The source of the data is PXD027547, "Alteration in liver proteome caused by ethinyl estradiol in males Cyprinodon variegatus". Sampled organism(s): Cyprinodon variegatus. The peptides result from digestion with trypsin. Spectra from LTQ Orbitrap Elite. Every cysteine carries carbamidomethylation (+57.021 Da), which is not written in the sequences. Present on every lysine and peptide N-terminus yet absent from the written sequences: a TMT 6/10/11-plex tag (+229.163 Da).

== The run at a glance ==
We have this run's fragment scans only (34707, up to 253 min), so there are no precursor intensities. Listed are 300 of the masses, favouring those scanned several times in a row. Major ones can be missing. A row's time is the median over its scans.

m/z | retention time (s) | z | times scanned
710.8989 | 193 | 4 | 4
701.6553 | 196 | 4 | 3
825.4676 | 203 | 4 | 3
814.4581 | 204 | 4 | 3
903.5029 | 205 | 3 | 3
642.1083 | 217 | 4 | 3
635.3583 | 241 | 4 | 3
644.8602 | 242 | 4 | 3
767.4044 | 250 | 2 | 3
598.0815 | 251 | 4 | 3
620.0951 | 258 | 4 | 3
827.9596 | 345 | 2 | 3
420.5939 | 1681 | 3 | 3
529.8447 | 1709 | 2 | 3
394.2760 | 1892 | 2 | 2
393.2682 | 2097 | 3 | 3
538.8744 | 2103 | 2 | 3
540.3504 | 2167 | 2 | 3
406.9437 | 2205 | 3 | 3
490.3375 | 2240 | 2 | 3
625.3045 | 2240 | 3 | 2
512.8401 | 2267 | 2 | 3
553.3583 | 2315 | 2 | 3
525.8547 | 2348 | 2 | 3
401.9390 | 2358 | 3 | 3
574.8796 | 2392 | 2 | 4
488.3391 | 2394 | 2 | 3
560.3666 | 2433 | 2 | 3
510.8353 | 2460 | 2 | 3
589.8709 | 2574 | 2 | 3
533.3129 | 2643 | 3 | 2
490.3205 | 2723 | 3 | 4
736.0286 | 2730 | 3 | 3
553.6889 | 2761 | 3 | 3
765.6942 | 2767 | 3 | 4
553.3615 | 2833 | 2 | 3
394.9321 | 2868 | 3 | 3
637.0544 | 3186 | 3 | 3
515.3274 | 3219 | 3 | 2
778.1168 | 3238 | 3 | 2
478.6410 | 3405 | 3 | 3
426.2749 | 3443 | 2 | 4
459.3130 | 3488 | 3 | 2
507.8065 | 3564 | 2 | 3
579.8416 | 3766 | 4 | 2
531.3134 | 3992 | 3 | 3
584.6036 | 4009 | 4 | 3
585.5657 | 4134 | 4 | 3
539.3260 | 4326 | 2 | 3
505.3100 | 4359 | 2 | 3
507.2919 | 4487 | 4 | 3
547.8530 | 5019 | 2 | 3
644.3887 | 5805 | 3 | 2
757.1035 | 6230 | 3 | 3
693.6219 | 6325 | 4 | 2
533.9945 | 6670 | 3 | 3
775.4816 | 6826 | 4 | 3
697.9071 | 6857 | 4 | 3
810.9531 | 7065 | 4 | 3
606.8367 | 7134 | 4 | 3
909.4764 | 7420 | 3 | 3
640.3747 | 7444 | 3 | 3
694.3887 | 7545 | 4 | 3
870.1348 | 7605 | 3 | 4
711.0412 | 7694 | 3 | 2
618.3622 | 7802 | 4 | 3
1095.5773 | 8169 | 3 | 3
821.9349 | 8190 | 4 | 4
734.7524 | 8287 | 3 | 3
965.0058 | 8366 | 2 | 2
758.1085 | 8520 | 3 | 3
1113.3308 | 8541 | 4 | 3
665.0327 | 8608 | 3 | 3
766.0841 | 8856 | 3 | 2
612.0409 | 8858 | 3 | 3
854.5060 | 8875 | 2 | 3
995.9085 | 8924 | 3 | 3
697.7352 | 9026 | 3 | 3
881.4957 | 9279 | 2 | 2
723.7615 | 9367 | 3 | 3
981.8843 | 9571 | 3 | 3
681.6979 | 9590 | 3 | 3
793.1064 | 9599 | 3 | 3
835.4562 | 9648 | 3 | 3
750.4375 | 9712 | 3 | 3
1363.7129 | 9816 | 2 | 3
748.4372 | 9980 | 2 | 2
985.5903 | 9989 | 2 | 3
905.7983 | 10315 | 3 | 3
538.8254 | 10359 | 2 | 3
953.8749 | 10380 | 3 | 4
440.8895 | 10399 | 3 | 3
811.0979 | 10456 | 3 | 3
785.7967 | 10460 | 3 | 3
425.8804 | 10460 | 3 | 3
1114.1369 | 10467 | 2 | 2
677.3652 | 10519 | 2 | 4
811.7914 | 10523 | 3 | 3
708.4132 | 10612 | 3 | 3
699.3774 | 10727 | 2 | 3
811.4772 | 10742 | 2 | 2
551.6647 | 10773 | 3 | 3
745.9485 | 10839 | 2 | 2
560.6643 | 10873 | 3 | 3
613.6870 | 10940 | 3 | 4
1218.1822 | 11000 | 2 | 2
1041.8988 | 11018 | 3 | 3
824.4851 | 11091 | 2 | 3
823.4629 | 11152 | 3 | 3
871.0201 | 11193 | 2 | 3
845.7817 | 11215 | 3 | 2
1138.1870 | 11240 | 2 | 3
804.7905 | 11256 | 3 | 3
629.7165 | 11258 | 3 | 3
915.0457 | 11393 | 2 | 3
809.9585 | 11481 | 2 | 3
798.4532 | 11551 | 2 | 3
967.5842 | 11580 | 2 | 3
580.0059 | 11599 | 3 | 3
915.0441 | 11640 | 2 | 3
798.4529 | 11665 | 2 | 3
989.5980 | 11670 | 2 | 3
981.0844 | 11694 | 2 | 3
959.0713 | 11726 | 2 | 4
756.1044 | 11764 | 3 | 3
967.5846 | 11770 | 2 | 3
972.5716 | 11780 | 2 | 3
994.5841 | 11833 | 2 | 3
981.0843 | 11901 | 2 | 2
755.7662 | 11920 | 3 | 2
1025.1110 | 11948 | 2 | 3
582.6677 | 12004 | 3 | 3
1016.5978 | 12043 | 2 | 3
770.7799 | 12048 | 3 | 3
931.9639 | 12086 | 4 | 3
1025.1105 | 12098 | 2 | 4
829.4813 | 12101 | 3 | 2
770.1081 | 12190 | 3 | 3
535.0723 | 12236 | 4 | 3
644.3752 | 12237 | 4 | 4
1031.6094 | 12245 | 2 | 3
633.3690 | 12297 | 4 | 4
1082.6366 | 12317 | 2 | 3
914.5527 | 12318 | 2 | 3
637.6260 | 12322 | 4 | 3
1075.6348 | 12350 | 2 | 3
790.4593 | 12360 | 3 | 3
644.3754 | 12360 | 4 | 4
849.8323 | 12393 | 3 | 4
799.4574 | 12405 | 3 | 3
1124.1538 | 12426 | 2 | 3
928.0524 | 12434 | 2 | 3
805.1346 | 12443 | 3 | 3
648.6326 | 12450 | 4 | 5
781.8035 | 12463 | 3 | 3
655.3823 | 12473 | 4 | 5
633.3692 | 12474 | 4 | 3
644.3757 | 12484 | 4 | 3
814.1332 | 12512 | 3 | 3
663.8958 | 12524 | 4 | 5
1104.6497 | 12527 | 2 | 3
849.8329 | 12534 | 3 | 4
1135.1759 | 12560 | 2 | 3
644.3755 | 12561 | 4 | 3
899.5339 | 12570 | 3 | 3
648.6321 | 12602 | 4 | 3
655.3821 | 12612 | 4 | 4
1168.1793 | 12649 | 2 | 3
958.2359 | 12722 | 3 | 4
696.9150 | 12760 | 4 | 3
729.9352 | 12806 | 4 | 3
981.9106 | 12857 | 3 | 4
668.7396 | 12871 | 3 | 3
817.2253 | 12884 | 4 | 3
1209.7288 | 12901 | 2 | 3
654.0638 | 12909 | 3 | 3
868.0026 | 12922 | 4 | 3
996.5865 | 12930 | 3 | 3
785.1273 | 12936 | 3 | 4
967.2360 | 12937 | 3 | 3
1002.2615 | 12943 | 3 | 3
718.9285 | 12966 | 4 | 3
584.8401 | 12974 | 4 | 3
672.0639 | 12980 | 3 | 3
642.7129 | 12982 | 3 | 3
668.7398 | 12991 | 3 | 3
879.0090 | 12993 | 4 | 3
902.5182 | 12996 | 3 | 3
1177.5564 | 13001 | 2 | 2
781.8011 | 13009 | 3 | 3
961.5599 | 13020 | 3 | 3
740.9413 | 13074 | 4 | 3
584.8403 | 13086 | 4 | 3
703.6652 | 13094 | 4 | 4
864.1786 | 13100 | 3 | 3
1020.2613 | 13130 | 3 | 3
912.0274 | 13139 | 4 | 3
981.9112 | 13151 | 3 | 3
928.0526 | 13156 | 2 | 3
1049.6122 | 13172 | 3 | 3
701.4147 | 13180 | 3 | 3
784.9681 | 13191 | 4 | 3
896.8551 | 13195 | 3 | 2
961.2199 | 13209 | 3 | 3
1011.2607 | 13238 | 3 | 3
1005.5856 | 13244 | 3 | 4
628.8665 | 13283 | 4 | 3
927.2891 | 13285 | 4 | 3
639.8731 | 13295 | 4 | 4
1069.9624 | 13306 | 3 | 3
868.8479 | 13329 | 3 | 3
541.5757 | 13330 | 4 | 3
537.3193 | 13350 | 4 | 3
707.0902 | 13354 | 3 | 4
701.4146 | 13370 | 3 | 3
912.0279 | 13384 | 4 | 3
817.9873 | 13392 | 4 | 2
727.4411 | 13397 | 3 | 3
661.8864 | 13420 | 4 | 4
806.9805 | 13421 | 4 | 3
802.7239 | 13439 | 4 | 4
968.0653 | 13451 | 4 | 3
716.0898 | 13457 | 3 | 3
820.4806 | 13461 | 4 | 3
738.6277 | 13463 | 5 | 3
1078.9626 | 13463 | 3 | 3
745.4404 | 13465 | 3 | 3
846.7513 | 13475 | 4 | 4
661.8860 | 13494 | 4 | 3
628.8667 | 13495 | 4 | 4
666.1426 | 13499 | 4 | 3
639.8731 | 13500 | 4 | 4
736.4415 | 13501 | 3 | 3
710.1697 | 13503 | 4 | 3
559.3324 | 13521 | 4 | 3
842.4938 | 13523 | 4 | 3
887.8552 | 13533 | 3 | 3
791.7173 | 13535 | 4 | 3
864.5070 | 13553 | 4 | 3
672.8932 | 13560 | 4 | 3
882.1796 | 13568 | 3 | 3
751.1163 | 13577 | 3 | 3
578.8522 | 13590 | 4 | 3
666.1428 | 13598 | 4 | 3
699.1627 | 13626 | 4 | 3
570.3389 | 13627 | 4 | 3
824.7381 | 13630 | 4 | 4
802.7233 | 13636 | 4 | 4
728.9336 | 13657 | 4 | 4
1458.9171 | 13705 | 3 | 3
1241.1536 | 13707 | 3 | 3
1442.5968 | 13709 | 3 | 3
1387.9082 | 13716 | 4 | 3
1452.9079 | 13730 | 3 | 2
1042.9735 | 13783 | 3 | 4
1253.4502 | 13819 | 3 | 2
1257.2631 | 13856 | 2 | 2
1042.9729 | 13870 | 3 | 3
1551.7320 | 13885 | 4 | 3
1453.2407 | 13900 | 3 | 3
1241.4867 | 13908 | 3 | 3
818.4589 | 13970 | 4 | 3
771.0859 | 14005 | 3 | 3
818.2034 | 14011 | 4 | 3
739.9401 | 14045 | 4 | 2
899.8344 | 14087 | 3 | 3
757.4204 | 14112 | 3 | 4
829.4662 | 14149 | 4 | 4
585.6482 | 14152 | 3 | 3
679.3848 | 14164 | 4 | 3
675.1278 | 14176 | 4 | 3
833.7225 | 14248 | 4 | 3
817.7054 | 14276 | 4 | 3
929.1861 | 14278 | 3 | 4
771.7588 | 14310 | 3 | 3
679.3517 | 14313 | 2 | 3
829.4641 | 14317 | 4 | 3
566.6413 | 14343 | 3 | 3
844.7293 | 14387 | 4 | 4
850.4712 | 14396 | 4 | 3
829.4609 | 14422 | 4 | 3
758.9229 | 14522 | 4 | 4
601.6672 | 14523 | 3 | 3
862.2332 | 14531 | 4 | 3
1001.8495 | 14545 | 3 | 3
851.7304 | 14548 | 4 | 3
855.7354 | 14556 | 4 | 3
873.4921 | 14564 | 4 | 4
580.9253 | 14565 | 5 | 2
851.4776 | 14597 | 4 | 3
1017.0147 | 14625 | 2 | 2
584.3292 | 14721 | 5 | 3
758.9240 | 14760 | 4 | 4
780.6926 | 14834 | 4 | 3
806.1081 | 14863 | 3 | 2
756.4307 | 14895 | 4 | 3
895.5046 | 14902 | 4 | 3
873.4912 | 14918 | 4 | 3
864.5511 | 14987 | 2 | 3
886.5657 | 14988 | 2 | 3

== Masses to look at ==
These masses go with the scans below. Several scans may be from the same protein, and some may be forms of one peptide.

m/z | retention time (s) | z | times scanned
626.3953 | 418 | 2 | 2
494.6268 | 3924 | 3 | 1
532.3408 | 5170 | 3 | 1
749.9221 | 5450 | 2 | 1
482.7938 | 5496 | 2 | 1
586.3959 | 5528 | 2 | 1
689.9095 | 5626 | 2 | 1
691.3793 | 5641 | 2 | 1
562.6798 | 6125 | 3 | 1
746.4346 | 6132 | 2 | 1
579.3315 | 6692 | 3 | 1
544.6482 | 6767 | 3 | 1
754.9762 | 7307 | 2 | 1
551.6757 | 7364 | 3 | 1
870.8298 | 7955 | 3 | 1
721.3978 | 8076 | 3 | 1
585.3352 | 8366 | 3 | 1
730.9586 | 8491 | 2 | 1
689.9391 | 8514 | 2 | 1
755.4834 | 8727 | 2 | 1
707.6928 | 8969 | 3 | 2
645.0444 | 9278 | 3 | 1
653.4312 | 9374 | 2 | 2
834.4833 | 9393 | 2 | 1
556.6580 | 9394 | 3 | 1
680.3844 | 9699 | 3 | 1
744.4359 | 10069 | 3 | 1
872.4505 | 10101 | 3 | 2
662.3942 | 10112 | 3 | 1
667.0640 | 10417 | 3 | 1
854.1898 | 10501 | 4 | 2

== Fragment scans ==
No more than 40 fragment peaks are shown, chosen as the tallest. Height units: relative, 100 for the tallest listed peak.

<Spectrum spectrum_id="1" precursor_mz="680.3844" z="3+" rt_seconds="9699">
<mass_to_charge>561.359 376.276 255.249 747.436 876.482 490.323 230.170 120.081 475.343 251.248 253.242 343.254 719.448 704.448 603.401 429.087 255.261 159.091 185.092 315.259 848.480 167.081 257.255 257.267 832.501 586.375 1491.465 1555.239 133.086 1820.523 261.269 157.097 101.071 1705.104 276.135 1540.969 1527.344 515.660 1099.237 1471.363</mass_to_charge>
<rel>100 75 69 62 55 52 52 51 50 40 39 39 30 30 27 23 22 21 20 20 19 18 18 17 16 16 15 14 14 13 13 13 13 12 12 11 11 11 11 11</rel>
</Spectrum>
Ion assignments: 376.276 y1 | 475.343 y2 | 603.401 y3 | 704.448 y4 | 832.501 y5 | 343.254 b1 | 490.323 b2 | 561.359 b3 | 747.436 b4 | 876.482 b5 | 586.375 y3-NH3 | 315.259 a1 | 719.448 a4 | 848.480 a5 | 157.097 int PS-CO | 167.081 int PS-H2O | 185.092 int PS | 276.135 int FQ | 101.071 imm. Q | 120.081 imm. F | 159.091 imm. W | 230.170 whole tag
Proposed sequence: LFAWEPSFQTQVK
Conf.: 99%
Lower-ranked matches: none

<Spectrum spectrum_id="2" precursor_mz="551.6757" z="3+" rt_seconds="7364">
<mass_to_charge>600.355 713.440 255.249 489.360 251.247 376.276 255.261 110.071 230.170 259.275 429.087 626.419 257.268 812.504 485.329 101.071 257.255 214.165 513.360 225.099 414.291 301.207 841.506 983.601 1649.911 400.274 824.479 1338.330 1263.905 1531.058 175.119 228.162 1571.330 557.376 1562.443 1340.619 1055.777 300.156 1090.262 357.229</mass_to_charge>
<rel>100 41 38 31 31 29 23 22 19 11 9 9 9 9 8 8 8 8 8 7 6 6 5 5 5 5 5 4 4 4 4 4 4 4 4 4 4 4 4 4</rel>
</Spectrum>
Ion assignments: 376.276 y1 | 489.360 y2 | 626.419 y3 | 357.229 y4 2+ | 841.506 y5 | 301.207 b1 | 414.291 b2 | 485.329 b3 | 600.355 b4 | 713.440 b5 | 812.504 b6 | 824.479 y5-NH3 | 225.099 int SH | 300.156 int LAD | 101.071 imm. Q | 110.071 imm. H | 230.170 whole tag
Proposed sequence: ALADLVQSHLK
Conf.: 99%
Lower-ranked matches: none

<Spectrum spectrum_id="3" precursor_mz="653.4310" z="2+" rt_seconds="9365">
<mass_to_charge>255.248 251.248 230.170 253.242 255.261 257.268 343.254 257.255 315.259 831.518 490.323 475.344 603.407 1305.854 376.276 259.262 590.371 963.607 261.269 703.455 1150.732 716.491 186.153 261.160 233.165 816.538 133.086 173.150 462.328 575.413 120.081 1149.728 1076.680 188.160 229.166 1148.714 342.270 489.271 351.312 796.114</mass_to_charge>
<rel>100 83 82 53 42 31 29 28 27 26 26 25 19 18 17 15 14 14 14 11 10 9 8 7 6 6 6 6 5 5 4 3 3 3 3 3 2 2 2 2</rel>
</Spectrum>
Ion assignments: 376.276 y1 | 475.344 y2 | 590.371 y3 | 703.455 y4 | 816.538 y5 | 963.607 y6 | 343.254 b1 | 490.323 b2 | 603.407 b3 | 716.491 b4 | 831.518 b5 | 315.259 a1 | 462.328 a2 | 575.413 a3 | 1305.854 p | 489.271 int FLLD | 120.081 imm. F | 230.170 whole tag
Proposed sequence: IFLLDVK
Conf.: 95%
Lower-ranked matches: none

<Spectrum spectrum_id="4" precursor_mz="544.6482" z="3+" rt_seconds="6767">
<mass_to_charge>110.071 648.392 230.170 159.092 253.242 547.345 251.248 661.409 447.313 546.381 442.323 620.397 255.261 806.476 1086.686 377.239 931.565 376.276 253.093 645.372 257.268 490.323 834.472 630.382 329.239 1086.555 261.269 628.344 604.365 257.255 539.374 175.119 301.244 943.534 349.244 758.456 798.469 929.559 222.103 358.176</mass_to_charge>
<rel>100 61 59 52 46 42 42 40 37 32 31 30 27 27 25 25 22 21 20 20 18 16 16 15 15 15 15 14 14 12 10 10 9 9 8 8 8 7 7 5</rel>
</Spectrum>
Ion assignments: 376.276 y1 | 447.313 y2 | 546.381 y3 | 661.409 y4 | 798.469 y5 | 377.239 b1 | 490.323 b2 | 547.345 b3 | 648.392 b4 | 834.472 b5 | 1086.555 b7 | 630.382 b4-H2O | 349.244 a1 | 620.397 a4 | 806.476 a5 | 253.093 int HD | 110.071 imm. H | 159.092 imm. W | 230.170 whole tag
Proposed sequence: FLGTWHDVAK
Conf.: 99%
Lower-ranked matches: none

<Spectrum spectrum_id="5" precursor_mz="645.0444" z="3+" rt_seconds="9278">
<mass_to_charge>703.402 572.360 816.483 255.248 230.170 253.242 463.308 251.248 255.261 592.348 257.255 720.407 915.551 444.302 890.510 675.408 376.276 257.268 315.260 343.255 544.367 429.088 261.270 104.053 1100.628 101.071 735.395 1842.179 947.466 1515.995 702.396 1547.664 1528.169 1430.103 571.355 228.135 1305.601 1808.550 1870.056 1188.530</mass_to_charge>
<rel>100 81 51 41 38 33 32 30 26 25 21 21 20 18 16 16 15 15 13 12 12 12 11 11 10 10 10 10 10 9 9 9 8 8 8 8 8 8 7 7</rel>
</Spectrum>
Ion assignments: 376.276 y1 | 463.308 y2 | 592.348 y3 | 720.407 y4 | 890.510 y6 | 343.255 b1 | 444.302 b2 | 572.360 b3 | 703.402 b4 | 816.483 b5 | 915.551 b6 | 1100.628 b8 | 702.396 y4-H2O | 315.260 a1 | 544.367 a3 | 675.408 a4 | 228.135 int VQ | 101.071 imm. Q | 104.053 imm. M | 230.170 whole tag
Proposed sequence: LTQMIVQGLQESK
Conf.: 99%
Lower-ranked matches: none

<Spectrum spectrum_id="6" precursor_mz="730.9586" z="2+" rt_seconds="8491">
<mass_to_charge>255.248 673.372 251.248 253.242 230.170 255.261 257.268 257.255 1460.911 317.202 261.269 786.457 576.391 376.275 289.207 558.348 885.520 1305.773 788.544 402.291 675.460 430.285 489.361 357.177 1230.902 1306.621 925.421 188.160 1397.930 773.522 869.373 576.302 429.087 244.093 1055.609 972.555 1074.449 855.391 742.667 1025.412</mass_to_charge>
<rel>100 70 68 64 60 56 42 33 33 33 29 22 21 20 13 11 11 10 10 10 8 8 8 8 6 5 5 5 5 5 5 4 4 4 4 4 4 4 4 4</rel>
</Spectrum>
Ion assignments: 376.275 y1 | 489.361 y2 | 576.391 y3 | 675.460 y4 | 788.544 y5 | 317.202 b1 | 430.285 b2 | 558.348 b3 | 673.372 b4 | 786.457 b5 | 885.520 b6 | 972.555 b7 | 289.207 a1 | 402.291 a2 | 1460.911 p | 357.177 int LQD | 230.170 whole tag
Proposed sequence: SLQDLVSLK
Conf.: 99%
Lower-ranked matches: none

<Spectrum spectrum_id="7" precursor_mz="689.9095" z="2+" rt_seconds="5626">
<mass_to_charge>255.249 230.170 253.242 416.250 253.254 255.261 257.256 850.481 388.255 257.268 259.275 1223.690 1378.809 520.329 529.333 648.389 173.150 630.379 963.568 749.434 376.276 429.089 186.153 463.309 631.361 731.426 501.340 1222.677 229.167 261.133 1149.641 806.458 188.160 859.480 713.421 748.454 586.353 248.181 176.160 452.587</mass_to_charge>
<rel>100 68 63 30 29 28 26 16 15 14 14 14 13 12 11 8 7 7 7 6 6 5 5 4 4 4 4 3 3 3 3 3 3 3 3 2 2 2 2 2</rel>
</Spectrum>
Ion assignments: 376.276 y1 | 463.309 y2 | 520.329 y3 | 648.389 y4 | 749.434 y5 | 850.481 y6 | 963.568 y7 | 416.250 b1 | 529.333 b2 | 630.379 b3 | 731.426 b4 | 859.480 b5 | 631.361 y4-NH3 | 713.421 b4-H2O | 388.255 a1 | 501.340 a2 | 1378.809 p | 230.170 whole tag
Proposed sequence: WITTQGSK
Conf.: 99%
Lower-ranked matches: none

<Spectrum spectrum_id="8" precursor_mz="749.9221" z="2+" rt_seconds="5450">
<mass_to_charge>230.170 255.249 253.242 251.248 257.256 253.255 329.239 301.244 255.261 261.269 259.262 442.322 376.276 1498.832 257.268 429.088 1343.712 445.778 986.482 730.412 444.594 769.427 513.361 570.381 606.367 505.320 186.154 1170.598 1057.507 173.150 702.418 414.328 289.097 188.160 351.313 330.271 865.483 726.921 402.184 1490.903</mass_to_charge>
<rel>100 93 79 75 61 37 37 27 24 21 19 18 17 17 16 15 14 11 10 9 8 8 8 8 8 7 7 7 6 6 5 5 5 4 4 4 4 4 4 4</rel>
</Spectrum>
Ion assignments: 376.276 y1 | 505.320 y2 | 606.367 y3 | 769.427 y4 | 986.482 y6 | 1170.598 y8 | 329.239 b1 | 442.322 b2 | 513.361 b3 | 570.381 b4 | 730.412 b5 | 301.244 a1 | 414.328 a2 | 702.418 a5 | 1498.832 p | 289.097 int AGC | 402.184 int IAGC | 230.170 whole tag
Proposed sequence: VIAGCYTEK
Conf.: 99%
Lower-ranked matches: none

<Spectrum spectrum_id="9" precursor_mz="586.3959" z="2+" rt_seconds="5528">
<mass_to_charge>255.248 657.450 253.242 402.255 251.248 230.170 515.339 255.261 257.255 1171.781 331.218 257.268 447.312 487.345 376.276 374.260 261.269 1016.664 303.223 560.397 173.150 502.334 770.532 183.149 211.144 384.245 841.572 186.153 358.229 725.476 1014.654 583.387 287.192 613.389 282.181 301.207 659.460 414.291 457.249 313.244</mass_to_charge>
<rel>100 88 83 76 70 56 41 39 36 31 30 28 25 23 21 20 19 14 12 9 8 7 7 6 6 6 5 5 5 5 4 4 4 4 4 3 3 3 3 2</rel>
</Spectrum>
Ion assignments: 376.276 y1 | 447.312 y2 | 560.397 y3 | 657.450 y4 | 770.532 y5 | 841.572 y6 | 331.218 b1 | 402.255 b2 | 515.339 b3 | 725.476 b5 | 384.245 b2-H2O | 303.223 a1 | 374.260 a2 | 487.345 a3 | 1171.781 p | 183.149 int IP-CO | 211.144 int IP | 282.181 int AIP | 230.170 whole tag
Proposed sequence: TAIPIAK
Conf.: 99%
Lower-ranked matches: none

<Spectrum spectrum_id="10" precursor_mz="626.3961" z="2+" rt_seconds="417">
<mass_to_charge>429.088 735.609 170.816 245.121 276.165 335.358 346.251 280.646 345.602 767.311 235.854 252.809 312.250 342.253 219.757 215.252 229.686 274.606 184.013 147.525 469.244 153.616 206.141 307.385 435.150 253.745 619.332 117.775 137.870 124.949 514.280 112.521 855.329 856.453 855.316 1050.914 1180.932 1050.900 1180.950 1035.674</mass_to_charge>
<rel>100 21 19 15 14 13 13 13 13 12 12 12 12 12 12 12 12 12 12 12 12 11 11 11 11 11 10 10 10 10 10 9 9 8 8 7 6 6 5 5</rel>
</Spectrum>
Ion assignments: none made
Proposed sequence: no confident match

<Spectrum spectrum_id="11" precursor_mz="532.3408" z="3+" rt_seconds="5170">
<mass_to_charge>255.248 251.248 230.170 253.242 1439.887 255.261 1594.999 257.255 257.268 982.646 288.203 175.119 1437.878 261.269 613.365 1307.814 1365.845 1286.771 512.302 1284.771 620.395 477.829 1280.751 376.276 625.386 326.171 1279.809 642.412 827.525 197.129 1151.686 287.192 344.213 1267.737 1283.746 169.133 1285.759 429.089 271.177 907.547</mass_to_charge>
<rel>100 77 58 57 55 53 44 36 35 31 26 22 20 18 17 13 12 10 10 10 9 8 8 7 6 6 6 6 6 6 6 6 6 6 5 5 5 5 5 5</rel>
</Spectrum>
Ion assignments: 175.119 y1 | 288.203 y2 | 613.365 y5 | 287.192 b1 | 512.302 b3 | 625.386 b4 | 982.646 b5 | 1307.814 b8 | 271.177 y2-NH3 | 1279.809 a8 | 1594.999 p | 230.170 whole tag
Proposed sequence: GPQLKPVELR
Conf.: 99%
Lower-ranked matches: none

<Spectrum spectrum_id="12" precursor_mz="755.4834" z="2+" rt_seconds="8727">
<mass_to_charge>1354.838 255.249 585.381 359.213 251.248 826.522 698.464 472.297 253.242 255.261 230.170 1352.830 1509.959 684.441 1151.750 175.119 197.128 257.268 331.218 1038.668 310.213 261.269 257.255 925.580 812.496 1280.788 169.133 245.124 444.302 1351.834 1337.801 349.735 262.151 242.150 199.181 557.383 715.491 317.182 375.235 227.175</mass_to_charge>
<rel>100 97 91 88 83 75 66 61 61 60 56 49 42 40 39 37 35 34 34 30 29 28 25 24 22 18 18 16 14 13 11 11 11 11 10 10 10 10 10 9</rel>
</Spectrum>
Ion assignments: 175.119 y1 | 262.151 y2 | 375.235 y3 | 684.441 y6 | 812.496 y7 | 925.580 y8 | 1038.668 y9 | 1151.750 y10 | 359.213 b1 | 472.297 b2 | 585.381 b3 | 698.464 b4 | 826.522 b5 | 245.124 y2-NH3 | 331.218 a1 | 444.302 a2 | 557.383 a3 | 1509.959 p | 169.133 int PV-CO | 197.128 int PV | 199.181 int LL-CO | 227.175 int LL | 242.150 int LQ | 310.213 int PVI | 230.170 whole tag
Proposed sequence: ELLLQPVIISR
Conf.: 99%
Lower-ranked matches: none

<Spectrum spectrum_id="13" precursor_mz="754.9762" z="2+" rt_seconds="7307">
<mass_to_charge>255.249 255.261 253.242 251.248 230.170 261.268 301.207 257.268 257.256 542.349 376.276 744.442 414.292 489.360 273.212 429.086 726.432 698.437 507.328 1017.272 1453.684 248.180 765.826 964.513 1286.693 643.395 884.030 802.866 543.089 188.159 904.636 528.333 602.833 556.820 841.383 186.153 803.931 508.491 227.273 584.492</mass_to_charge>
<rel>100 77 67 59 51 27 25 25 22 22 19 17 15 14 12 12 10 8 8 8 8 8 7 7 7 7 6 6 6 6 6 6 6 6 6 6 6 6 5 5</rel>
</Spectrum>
Ion assignments: 376.276 y1 | 489.360 y2 | 301.207 b1 | 414.292 b2 | 542.349 b3 | 643.395 b4 | 744.442 b5 | 726.432 b5-H2O | 273.212 a1 | 230.170 whole tag
Proposed sequence: ALQTTLYLK
Conf.: 95%
Lower-ranked matches: none

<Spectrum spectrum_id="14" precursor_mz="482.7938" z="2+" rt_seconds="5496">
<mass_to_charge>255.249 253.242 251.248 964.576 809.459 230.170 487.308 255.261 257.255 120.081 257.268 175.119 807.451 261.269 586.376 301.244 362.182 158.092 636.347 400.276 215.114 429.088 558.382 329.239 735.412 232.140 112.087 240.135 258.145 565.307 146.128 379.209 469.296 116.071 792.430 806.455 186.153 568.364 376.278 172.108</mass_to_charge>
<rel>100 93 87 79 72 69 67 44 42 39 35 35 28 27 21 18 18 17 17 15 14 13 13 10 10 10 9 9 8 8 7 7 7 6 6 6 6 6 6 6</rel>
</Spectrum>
Ion assignments: 175.119 y1 | 232.140 y2 | 379.209 y3 | 565.307 y5 | 636.347 y6 | 329.239 b1 | 400.276 b2 | 487.308 b3 | 586.376 b4 | 158.092 y1-NH3 | 215.114 y2-NH3 | 362.182 y3-NH3 | 469.296 b3-H2O | 568.364 b4-H2O | 301.244 a1 | 558.382 a4 | 964.576 p | 240.135 int ASV-H2O | 258.145 int ASV | 112.087 imm. R-NH3 | 120.081 imm. F | 230.170 whole tag
Proposed sequence: VASVFGR
Conf.: 99%
Lower-ranked matches: none

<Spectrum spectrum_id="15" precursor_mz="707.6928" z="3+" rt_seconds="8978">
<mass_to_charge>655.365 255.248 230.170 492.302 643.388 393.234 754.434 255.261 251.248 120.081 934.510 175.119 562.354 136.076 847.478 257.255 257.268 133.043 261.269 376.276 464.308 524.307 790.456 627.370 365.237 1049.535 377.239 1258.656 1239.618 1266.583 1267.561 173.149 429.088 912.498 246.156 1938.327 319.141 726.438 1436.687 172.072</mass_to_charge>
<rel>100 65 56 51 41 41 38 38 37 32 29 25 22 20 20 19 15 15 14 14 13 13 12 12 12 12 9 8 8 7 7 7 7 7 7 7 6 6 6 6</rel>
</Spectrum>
Ion assignments: 175.119 y1 | 246.156 y2 | 643.388 y6 | 790.456 y7 | 847.478 y8 | 934.510 y9 | 1049.535 y10 | 1266.583 y12 | 393.234 b1 | 492.302 b2 | 655.365 b3 | 754.434 b4 | 912.498 b6 | 365.237 a1 | 464.308 a2 | 627.370 a3 | 726.438 a4 | 172.072 int GN | 319.141 int FGN | 120.081 imm. F | 133.043 imm. C(cam) | 136.076 imm. Y | 230.170 whole tag
Proposed sequence: YVYVTGCDSGFGNLLAR
Conf.: 99%
Lower-ranked matches: none

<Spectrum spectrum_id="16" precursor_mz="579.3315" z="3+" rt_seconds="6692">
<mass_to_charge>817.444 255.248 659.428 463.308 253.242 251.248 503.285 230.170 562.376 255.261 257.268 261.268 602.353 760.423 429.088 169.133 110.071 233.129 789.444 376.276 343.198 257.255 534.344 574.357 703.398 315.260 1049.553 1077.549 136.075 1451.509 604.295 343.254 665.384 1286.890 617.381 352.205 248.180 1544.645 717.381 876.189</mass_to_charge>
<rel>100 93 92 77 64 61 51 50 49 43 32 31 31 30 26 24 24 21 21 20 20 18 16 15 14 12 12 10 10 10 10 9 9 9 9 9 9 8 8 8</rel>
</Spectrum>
Ion assignments: 376.276 y1 | 463.308 y2 | 562.376 y3 | 659.428 y4 | 343.254 b1 | 503.285 b2 | 602.353 b3 | 703.398 b4 | 760.423 b5 | 817.444 b6 | 315.260 a1 | 574.357 a3 | 789.444 a6 | 136.075 imm. Y | 230.170 whole tag
Proposed sequence: ICVTGGPYPVSK
Conf.: 99%
Lower-ranked matches: none

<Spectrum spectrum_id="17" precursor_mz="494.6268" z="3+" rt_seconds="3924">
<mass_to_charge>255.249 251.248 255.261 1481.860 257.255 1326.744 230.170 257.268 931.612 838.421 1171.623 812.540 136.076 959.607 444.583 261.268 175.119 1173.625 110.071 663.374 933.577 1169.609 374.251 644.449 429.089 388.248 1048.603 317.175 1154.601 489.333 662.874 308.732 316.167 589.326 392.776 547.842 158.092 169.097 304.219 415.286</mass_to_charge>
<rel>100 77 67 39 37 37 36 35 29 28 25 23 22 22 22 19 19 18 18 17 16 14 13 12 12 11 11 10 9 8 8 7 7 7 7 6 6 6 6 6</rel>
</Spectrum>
Ion assignments: 175.119 y1 | 838.421 y7 | 644.449 b2 | 812.540 b4 | 959.607 b5 | 158.092 y1-NH3 | 931.612 a5 | 1481.860 p | 136.076 imm. Y | 230.170 whole tag
Proposed sequence: GKPAFYQGR
Conf.: 98%
Lower-ranked matches: none

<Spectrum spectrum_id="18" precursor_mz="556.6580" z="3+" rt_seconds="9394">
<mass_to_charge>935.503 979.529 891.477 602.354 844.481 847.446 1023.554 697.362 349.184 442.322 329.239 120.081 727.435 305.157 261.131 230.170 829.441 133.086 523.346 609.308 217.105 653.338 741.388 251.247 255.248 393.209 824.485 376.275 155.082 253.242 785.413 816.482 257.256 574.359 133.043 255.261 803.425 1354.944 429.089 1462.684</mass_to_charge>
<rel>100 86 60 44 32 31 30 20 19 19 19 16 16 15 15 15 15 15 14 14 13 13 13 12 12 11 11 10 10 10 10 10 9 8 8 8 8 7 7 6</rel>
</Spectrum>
Ion assignments: 376.275 y1 | 523.346 y2 | 727.435 y4 | 824.485 y5 | 329.239 b1 | 442.322 b2 | 602.354 b3 | 844.481 b5 | 574.359 a3 | 816.482 a5 | 120.081 imm. F | 133.043 imm. C(cam) | 230.170 whole tag
Proposed sequence: VLCIEPGFFK
Conf.: 99%
Lower-ranked matches: none

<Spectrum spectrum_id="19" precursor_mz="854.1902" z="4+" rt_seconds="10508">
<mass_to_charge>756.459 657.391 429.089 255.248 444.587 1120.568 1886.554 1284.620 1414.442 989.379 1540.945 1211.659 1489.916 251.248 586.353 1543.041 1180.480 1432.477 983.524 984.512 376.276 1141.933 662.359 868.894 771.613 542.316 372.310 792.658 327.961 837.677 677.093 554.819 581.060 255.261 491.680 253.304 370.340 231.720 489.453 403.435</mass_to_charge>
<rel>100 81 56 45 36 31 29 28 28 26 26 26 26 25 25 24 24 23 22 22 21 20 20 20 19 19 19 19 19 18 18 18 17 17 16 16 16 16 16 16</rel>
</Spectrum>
Ion assignments: 376.276 y1 | 983.524 y6 | 1120.568 y7 | 586.353 b3 | 657.391 b4 | 756.459 b5 | 1211.659 b10
Proposed sequence: GLWAVVNNAGIAVPSGPCDWHTLDDYK
Conf.: 90%
Lower-ranked matches: none

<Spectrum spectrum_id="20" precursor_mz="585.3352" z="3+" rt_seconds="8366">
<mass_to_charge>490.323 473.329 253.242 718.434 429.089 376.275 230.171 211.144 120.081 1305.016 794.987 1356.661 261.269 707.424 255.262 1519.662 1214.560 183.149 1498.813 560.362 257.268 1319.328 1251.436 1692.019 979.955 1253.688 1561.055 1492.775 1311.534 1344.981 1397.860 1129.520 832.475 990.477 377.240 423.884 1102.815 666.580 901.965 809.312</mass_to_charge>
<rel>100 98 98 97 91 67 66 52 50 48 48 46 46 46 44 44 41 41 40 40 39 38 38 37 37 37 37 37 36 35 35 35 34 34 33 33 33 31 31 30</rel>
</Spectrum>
Ion assignments: 376.275 y1 | 473.329 y2 | 560.362 y3 | 707.424 y4 | 377.240 b1 | 490.323 b2 | 718.434 b4 | 832.475 b5 | 120.081 imm. F | 230.171 whole tag
Proposed sequence: FILDNNTFSPK
Conf.: 99%
Lower-ranked matches: none

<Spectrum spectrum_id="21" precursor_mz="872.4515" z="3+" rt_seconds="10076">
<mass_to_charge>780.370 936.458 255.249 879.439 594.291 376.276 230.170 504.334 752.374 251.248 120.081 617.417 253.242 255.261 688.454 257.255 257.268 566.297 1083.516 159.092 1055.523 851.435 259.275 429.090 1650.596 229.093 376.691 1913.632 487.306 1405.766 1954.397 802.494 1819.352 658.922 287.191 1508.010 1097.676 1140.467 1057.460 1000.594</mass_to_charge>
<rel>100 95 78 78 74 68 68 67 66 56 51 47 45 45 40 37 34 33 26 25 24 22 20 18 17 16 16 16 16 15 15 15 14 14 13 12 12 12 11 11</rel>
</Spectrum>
Ion assignments: 376.276 y1 | 504.334 y2 | 617.417 y3 | 688.454 y4 | 802.494 y5 | 287.191 b1 | 594.291 b3 | 780.370 b4 | 879.439 b5 | 936.458 b6 | 1083.516 b7 | 487.306 y2-NH3 | 566.297 a3 | 752.374 a4 | 229.093 int NN | 120.081 imm. F | 159.092 imm. W | 230.170 whole tag
Proposed sequence: GFCWVGFSTEEGLNNALQK
Conf.: 99%
Lower-ranked matches: none

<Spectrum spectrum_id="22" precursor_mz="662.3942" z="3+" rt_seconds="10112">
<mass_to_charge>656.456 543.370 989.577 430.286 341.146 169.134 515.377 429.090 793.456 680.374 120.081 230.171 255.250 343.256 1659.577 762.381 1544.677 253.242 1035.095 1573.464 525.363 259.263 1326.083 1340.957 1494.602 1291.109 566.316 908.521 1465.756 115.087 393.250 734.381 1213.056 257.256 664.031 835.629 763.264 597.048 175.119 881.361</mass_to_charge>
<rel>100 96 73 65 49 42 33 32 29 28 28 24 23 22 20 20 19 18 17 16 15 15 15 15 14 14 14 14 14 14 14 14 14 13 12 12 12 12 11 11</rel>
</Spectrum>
Ion assignments: 175.119 y1 | 680.374 y6 | 793.456 y7 | 989.577 y9 | 343.256 b1 | 430.286 b2 | 543.370 b3 | 656.456 b4 | 525.363 b3-H2O | 515.377 a3 | 341.146 int PQD | 120.081 imm. F | 230.171 whole tag
Proposed sequence: LSIIPQDPVLFTGTVR
Conf.: 99%
Lower-ranked matches: none

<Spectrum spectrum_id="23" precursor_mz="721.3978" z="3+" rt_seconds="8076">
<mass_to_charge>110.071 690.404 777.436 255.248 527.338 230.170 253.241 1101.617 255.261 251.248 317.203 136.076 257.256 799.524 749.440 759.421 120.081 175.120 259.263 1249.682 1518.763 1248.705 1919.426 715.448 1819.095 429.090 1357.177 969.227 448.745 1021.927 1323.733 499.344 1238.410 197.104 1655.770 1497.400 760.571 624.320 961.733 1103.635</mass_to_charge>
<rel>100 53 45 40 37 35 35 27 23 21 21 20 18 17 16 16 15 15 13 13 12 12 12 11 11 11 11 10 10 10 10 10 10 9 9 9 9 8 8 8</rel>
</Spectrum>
Ion assignments: 175.120 y1 | 715.448 y7 | 1101.617 y11 | 1248.705 y12 | 317.203 b1 | 527.338 b3 | 690.404 b4 | 777.436 b5 | 624.320 b9 2+ | 1518.763 b12 | 759.421 b5-H2O | 448.745 b6-H2O 2+ | 499.344 a3 | 749.440 a5 | 110.071 imm. H | 120.081 imm. F | 136.076 imm. Y | 230.170 whole tag
Proposed sequence: SPIYSHFGETVAGLSVIR
Conf.: 99%
Lower-ranked matches: none

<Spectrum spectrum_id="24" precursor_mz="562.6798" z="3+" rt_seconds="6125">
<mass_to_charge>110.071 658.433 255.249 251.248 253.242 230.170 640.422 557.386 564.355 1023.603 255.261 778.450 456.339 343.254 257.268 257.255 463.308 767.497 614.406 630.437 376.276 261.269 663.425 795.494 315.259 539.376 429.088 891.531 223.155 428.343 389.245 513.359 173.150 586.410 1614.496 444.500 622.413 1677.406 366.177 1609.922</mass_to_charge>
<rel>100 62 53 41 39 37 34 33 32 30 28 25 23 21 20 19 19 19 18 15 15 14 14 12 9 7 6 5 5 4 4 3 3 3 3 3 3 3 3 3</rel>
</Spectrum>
Ion assignments: 376.276 y1 | 463.308 y2 | 564.355 y3 | 663.425 y4 | 778.450 y5 | 891.531 y6 | 343.254 b1 | 456.339 b2 | 557.386 b3 | 658.433 b4 | 795.494 b5 | 1023.603 b7 | 223.155 y2-H2O 2+ | 539.376 b3-H2O | 640.422 b4-H2O | 389.245 b5-H2O 2+ | 315.259 a1 | 428.343 a2 | 630.437 a4 | 767.497 a5 | 366.177 int HLD | 110.071 imm. H | 230.170 whole tag
Proposed sequence: LITTHLDVTSK
Conf.: 99%
Lower-ranked matches: none

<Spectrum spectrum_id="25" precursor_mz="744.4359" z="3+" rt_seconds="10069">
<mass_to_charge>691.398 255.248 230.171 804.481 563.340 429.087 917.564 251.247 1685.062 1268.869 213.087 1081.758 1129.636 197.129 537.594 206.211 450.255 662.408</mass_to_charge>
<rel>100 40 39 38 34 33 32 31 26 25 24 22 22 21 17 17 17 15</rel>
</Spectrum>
Ion assignments: 662.408 y4 | 450.255 b2 | 563.340 b3 | 691.398 b4 | 804.481 b5 | 917.564 b6 | 1129.636 b8 | 197.129 int PV | 213.087 int PD | 230.171 whole tag
Proposed sequence: YGIQILPDPVMLGQTK
Conf.: 90%
Lower-ranked matches: none

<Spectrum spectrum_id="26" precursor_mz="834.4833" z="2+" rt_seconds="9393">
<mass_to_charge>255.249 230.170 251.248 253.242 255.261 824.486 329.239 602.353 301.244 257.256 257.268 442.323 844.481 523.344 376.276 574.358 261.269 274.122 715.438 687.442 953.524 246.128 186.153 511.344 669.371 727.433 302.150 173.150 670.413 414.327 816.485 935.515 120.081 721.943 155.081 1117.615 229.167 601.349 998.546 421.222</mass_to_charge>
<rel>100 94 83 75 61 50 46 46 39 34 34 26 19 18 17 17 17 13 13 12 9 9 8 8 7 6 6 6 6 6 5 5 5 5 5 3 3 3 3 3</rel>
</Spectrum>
The same neutral mass as scan 18, at another charge and at about the same time. The peaks in common include scan 18's b1, b2, b3, b5, y1, y2, y4 and y5.
Ion assignments: 376.276 y1 | 523.344 y2 | 670.413 y3 | 727.433 y4 | 824.486 y5 | 953.524 y6 | 329.239 b1 | 442.323 b2 | 602.353 b3 | 715.438 b4 | 844.481 b5 | 998.546 b7 | 935.515 y6-H2O | 301.244 a1 | 414.327 a2 | 574.358 a3 | 687.442 a4 | 816.485 a5 | 302.150 int PGF | 120.081 imm. F | 230.170 whole tag
Proposed sequence: VLCIEPGFFK
Conf.: 99%
Lower-ranked matches: none

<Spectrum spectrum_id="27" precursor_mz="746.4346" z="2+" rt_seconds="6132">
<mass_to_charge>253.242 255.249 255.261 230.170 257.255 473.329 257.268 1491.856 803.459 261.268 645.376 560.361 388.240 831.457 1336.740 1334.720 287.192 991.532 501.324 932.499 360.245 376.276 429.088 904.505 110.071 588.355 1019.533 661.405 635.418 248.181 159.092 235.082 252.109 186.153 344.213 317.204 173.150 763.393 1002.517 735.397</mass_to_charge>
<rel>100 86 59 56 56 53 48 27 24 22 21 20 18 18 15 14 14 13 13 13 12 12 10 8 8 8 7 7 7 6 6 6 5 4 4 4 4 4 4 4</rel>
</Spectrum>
Ion assignments: 376.276 y1 | 473.329 y2 | 560.361 y3 | 661.405 y4 | 904.505 y6 | 991.532 y7 | 287.192 b1 | 388.240 b2 | 501.324 b3 | 588.355 b4 | 645.376 b5 | 831.457 b6 | 932.499 b7 | 1019.533 b8 | 360.245 a2 | 803.459 a6 | 1491.856 p | 159.092 imm. W | 230.170 whole tag
Proposed sequence: GTLSGWTSPK
Conf.: 99%
Lower-ranked matches: none

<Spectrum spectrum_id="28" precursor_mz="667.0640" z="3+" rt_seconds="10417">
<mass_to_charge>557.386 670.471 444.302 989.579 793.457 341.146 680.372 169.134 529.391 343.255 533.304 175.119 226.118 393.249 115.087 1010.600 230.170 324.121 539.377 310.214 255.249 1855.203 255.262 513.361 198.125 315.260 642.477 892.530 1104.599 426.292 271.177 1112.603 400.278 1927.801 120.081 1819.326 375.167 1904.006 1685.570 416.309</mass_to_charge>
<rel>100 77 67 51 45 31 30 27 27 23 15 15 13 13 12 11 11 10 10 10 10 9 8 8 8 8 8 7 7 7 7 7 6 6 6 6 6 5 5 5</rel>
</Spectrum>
Ion assignments: 175.119 y1 | 533.304 y5 | 680.372 y6 | 793.457 y7 | 892.530 y8 | 989.579 y9 | 1104.599 y10 | 343.255 b1 | 444.302 b2 | 557.386 b3 | 670.471 b4 | 1010.600 b7 | 271.177 y2-NH3 | 426.292 b2-H2O | 539.377 b3-H2O | 315.260 a1 | 416.309 a2 | 529.391 a3 | 642.477 a4 | 198.125 int PQ-CO | 226.118 int PQ | 310.214 int PVL | 341.146 int PQD | 120.081 imm. F | 230.170 whole tag
Proposed sequence: LTIIPQDPVLFSGTLR
Conf.: 99%
Lower-ranked matches: none

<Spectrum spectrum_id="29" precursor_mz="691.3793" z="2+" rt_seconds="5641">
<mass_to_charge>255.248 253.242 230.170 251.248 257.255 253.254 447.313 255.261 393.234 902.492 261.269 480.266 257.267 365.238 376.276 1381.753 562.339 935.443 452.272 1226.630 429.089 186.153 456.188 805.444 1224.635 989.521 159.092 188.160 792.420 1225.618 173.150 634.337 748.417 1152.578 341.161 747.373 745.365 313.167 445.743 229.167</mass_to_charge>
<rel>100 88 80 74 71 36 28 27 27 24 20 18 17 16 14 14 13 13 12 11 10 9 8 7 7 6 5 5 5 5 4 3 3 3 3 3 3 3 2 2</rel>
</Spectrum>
Ion assignments: 376.276 y1 | 447.313 y2 | 562.339 y3 | 748.417 y4 | 805.444 y5 | 902.492 y6 | 989.521 y7 | 393.234 b1 | 480.266 b2 | 634.337 b4 | 935.443 b6 | 365.238 a1 | 452.272 a2 | 1381.753 p | 341.161 int PGW | 456.188 int PGWD | 159.092 imm. W | 230.170 whole tag
Proposed sequence: YSPGWDAK
Conf.: 99%
Lower-ranked matches: none

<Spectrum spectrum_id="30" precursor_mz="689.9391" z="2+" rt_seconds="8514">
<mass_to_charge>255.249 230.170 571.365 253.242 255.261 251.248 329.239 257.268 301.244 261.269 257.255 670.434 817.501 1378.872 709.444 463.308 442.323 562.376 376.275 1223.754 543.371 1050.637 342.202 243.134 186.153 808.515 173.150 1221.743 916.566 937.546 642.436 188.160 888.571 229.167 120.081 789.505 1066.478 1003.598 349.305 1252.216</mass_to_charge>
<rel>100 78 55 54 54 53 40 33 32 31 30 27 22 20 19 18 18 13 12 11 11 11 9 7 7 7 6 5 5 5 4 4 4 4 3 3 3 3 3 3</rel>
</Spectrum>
Ion assignments: 376.275 y1 | 463.308 y2 | 562.376 y3 | 709.444 y4 | 808.515 y5 | 1050.637 y7 | 329.239 b1 | 442.323 b2 | 571.365 b3 | 670.434 b4 | 817.501 b5 | 916.566 b6 | 1003.598 b7 | 301.244 a1 | 543.371 a3 | 642.436 a4 | 789.505 a5 | 888.571 a6 | 1378.872 p | 342.202 int LEV | 120.081 imm. F | 230.170 whole tag
Proposed sequence: VLEVFVSK
Conf.: 99%
Lower-ranked matches: none

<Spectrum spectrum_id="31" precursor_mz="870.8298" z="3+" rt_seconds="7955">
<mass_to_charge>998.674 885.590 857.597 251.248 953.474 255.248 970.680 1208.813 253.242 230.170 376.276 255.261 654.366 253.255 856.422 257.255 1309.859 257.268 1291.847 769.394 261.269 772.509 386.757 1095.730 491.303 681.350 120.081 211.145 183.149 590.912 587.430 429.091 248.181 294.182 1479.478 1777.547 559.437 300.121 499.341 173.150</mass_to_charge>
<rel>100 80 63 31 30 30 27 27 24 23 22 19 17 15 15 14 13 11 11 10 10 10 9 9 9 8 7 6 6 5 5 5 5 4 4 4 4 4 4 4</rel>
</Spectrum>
Ion assignments: 376.276 y1 | 491.303 y2 | 654.366 y3 | 769.394 y4 | 856.422 y5 | 953.474 y6 | 587.430 b1 | 772.509 b3 | 386.757 b3 2+ | 885.590 b4 | 998.674 b5 | 1095.730 b6 | 1208.813 b7 | 1309.859 b8 | 1291.847 b8-H2O | 559.437 a1 | 857.597 a4 | 970.680 a5 | 183.149 int LP-CO | 211.145 int LP | 300.121 int PSD | 120.081 imm. F | 230.170 whole tag
Proposed sequence: KQGLLPLTFSNPSDYDK
Conf.: 99%
Lower-ranked matches: none

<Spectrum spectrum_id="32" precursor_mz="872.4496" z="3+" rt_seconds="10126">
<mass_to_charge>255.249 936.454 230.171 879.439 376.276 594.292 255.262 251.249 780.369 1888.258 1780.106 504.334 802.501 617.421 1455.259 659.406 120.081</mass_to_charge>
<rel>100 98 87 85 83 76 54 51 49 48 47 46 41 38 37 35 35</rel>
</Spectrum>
The same precursor as scan 21. Shared peaks include that scan's b3, b4, b5, b6, y1, y2, y3 and y5.
Ion assignments: 376.276 y1 | 504.334 y2 | 617.421 y3 | 802.501 y5 | 594.292 b3 | 780.369 b4 | 879.439 b5 | 936.454 b6 | 120.081 imm. F | 230.171 whole tag
Proposed sequence: GFCWVGFSTEEGLNNALQK
Conf.: 90%
Lower-ranked matches: none

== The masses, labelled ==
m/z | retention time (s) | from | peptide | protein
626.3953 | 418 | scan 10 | no label | -
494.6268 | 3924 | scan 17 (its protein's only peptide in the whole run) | GKPAFYQGR | Putative gamma-glutamyltransferase YwrD (A0A3Q2FTI5) (rests on one peptide)
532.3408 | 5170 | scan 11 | GPQLKPVELR | Paraoxonase (A0A3Q2CMZ6)
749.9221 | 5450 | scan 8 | VIAGCYTEK | Retinol dehydrogenase 7-like (A0A3Q2CP54)
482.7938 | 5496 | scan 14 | VASVFGR | Retinol dehydrogenase 7-like (A0A3Q2CP54)
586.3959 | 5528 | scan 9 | TAIPIAK | Retinol dehydrogenase 7-like (A0A3Q2CP54)
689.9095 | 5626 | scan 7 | WITTQGSK | Fibronectin (A0A3Q2DZW3)
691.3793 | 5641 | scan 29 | YSPGWDAK | Retinol dehydrogenase 7-like (A0A3Q2CP54)
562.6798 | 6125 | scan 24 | LITTHLDVTSK | Retinol dehydrogenase 7-like (A0A3Q2CP54)
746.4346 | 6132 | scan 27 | GTLSGWTSPK | Aconitase 2, mitochondrial (A0A3Q2FJS2)
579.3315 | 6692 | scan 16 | ICVTGGPYPVSK | Retinol dehydrogenase 7-like (A0A3Q2CP54)
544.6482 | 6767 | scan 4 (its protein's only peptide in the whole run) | FLGTWHDVAK | Protein AMBP (A0A3Q2E1V6) (rests on one peptide)
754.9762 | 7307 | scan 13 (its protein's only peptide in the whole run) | ALQTTLYLK | Aminopeptidase (A0A3Q2FSE8) (rests on one peptide)
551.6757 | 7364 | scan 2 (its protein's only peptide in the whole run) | ALADLVQSHLK | Ferrochelatase (A0A3Q2D524) (rests on one peptide)
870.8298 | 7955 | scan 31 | KQGLLPLTFSNPSDYDK | Aconitase 2, mitochondrial (A0A3Q2FJS2)
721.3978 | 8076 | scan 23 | SPIYSHFGETVAGLSVIR | ATP binding cassette subfamily C member 2 (A0A3Q2CAE9)
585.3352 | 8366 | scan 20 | FILDNNTFSPK | Uridine 5'-monophosphate synthase (A0A3Q2DVQ9)
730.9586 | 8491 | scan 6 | SLQDLVSLK | SEC63 homolog, protein translocation regulator (A0A3Q2DEI2)
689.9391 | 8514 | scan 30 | VLEVFVSK | SRA stem-loop interacting RNA binding protein (A0A3Q2CX79)
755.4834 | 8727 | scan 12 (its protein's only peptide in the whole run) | ELLLQPVIISR | a variant or close relative of Actin-related protein 2/3 complex subunit 4 (A0A3Q2DS81) (rests on one peptide)
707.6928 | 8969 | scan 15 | YVYVTGCDSGFGNLLAR | Retinol dehydrogenase 7-like (A0A3Q2CP54)
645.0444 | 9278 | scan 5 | LTQMIVQGLQESK | SEC63 homolog, protein translocation regulator (A0A3Q2DEI2)
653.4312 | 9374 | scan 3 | IFLLDVK | Paraoxonase (A0A3Q2CMZ6)
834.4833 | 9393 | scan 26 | VLCIEPGFFK | Retinol dehydrogenase 7-like (A0A3Q2CP54)
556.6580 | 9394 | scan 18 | VLCIEPGFFK | Retinol dehydrogenase 7-like (A0A3Q2CP54)
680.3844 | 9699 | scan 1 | LFAWEPSFQTQVK | ATP binding cassette subfamily C member 2 (A0A3Q2CAE9)
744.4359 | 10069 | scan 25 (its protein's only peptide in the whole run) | YGIQILPDPVMLGQTK | Endoplasmic reticulum lectin (A0A3Q2DL45) (rests on one peptide)
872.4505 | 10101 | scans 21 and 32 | GFCWVGFSTEEGLNNALQK | SRA stem-loop interacting RNA binding protein (A0A3Q2CX79)
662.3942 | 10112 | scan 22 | LSIIPQDPVLFTGTVR | a variant or close relative of ATP binding cassette subfamily C member 2 (A0A3Q2CAE9)
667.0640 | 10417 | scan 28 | LTIIPQDPVLFSGTLR | ATP binding cassette subfamily C member 2 (A0A3Q2CAE9)
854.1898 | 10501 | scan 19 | GLWAVVNNAGIAVPSGPCDWHTLDDYK | Retinol dehydrogenase 7-like (A0A3Q2CP54)

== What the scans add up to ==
- Scans 1, 22, 23 and 28: 4 peptides of ATP binding cassette subfamily C member 2 (A0A3Q2CAE9) or of its close relatives.
- Scans 3 and 11: 2 peptides of Paraoxonase (A0A3Q2CMZ6). These scans cover residues 84-100 of its 355 residues.
- Scans 5 and 6: 2 peptides of SEC63 homolog, protein translocation regulator (A0A3Q2DEI2). These scans cover residues 108-120 and 146-154 of its 492 residues.
- Scans 8, 9, 14, 15, 16, 18, 19, 24, 26 and 29: 9 peptides of Retinol dehydrogenase 7-like (A0A3Q2CP54). These scans cover residues 31-47, 56-64, 77-87, 105-131, 162-180, 201-210, 282-289 and 310-316 of its 319 residues.
- Scans 21, 30 and 32: 2 peptides of SRA stem-loop interacting RNA binding protein (A0A3Q2CX79). These scans cover residues 8-15 and 51-69 of its 101 residues.
- Scans 27 and 31: 2 peptides of Aconitase 2, mitochondrial (A0A3Q2FJS2). These scans cover residues 229-238 and 665-681 of its 744 residues.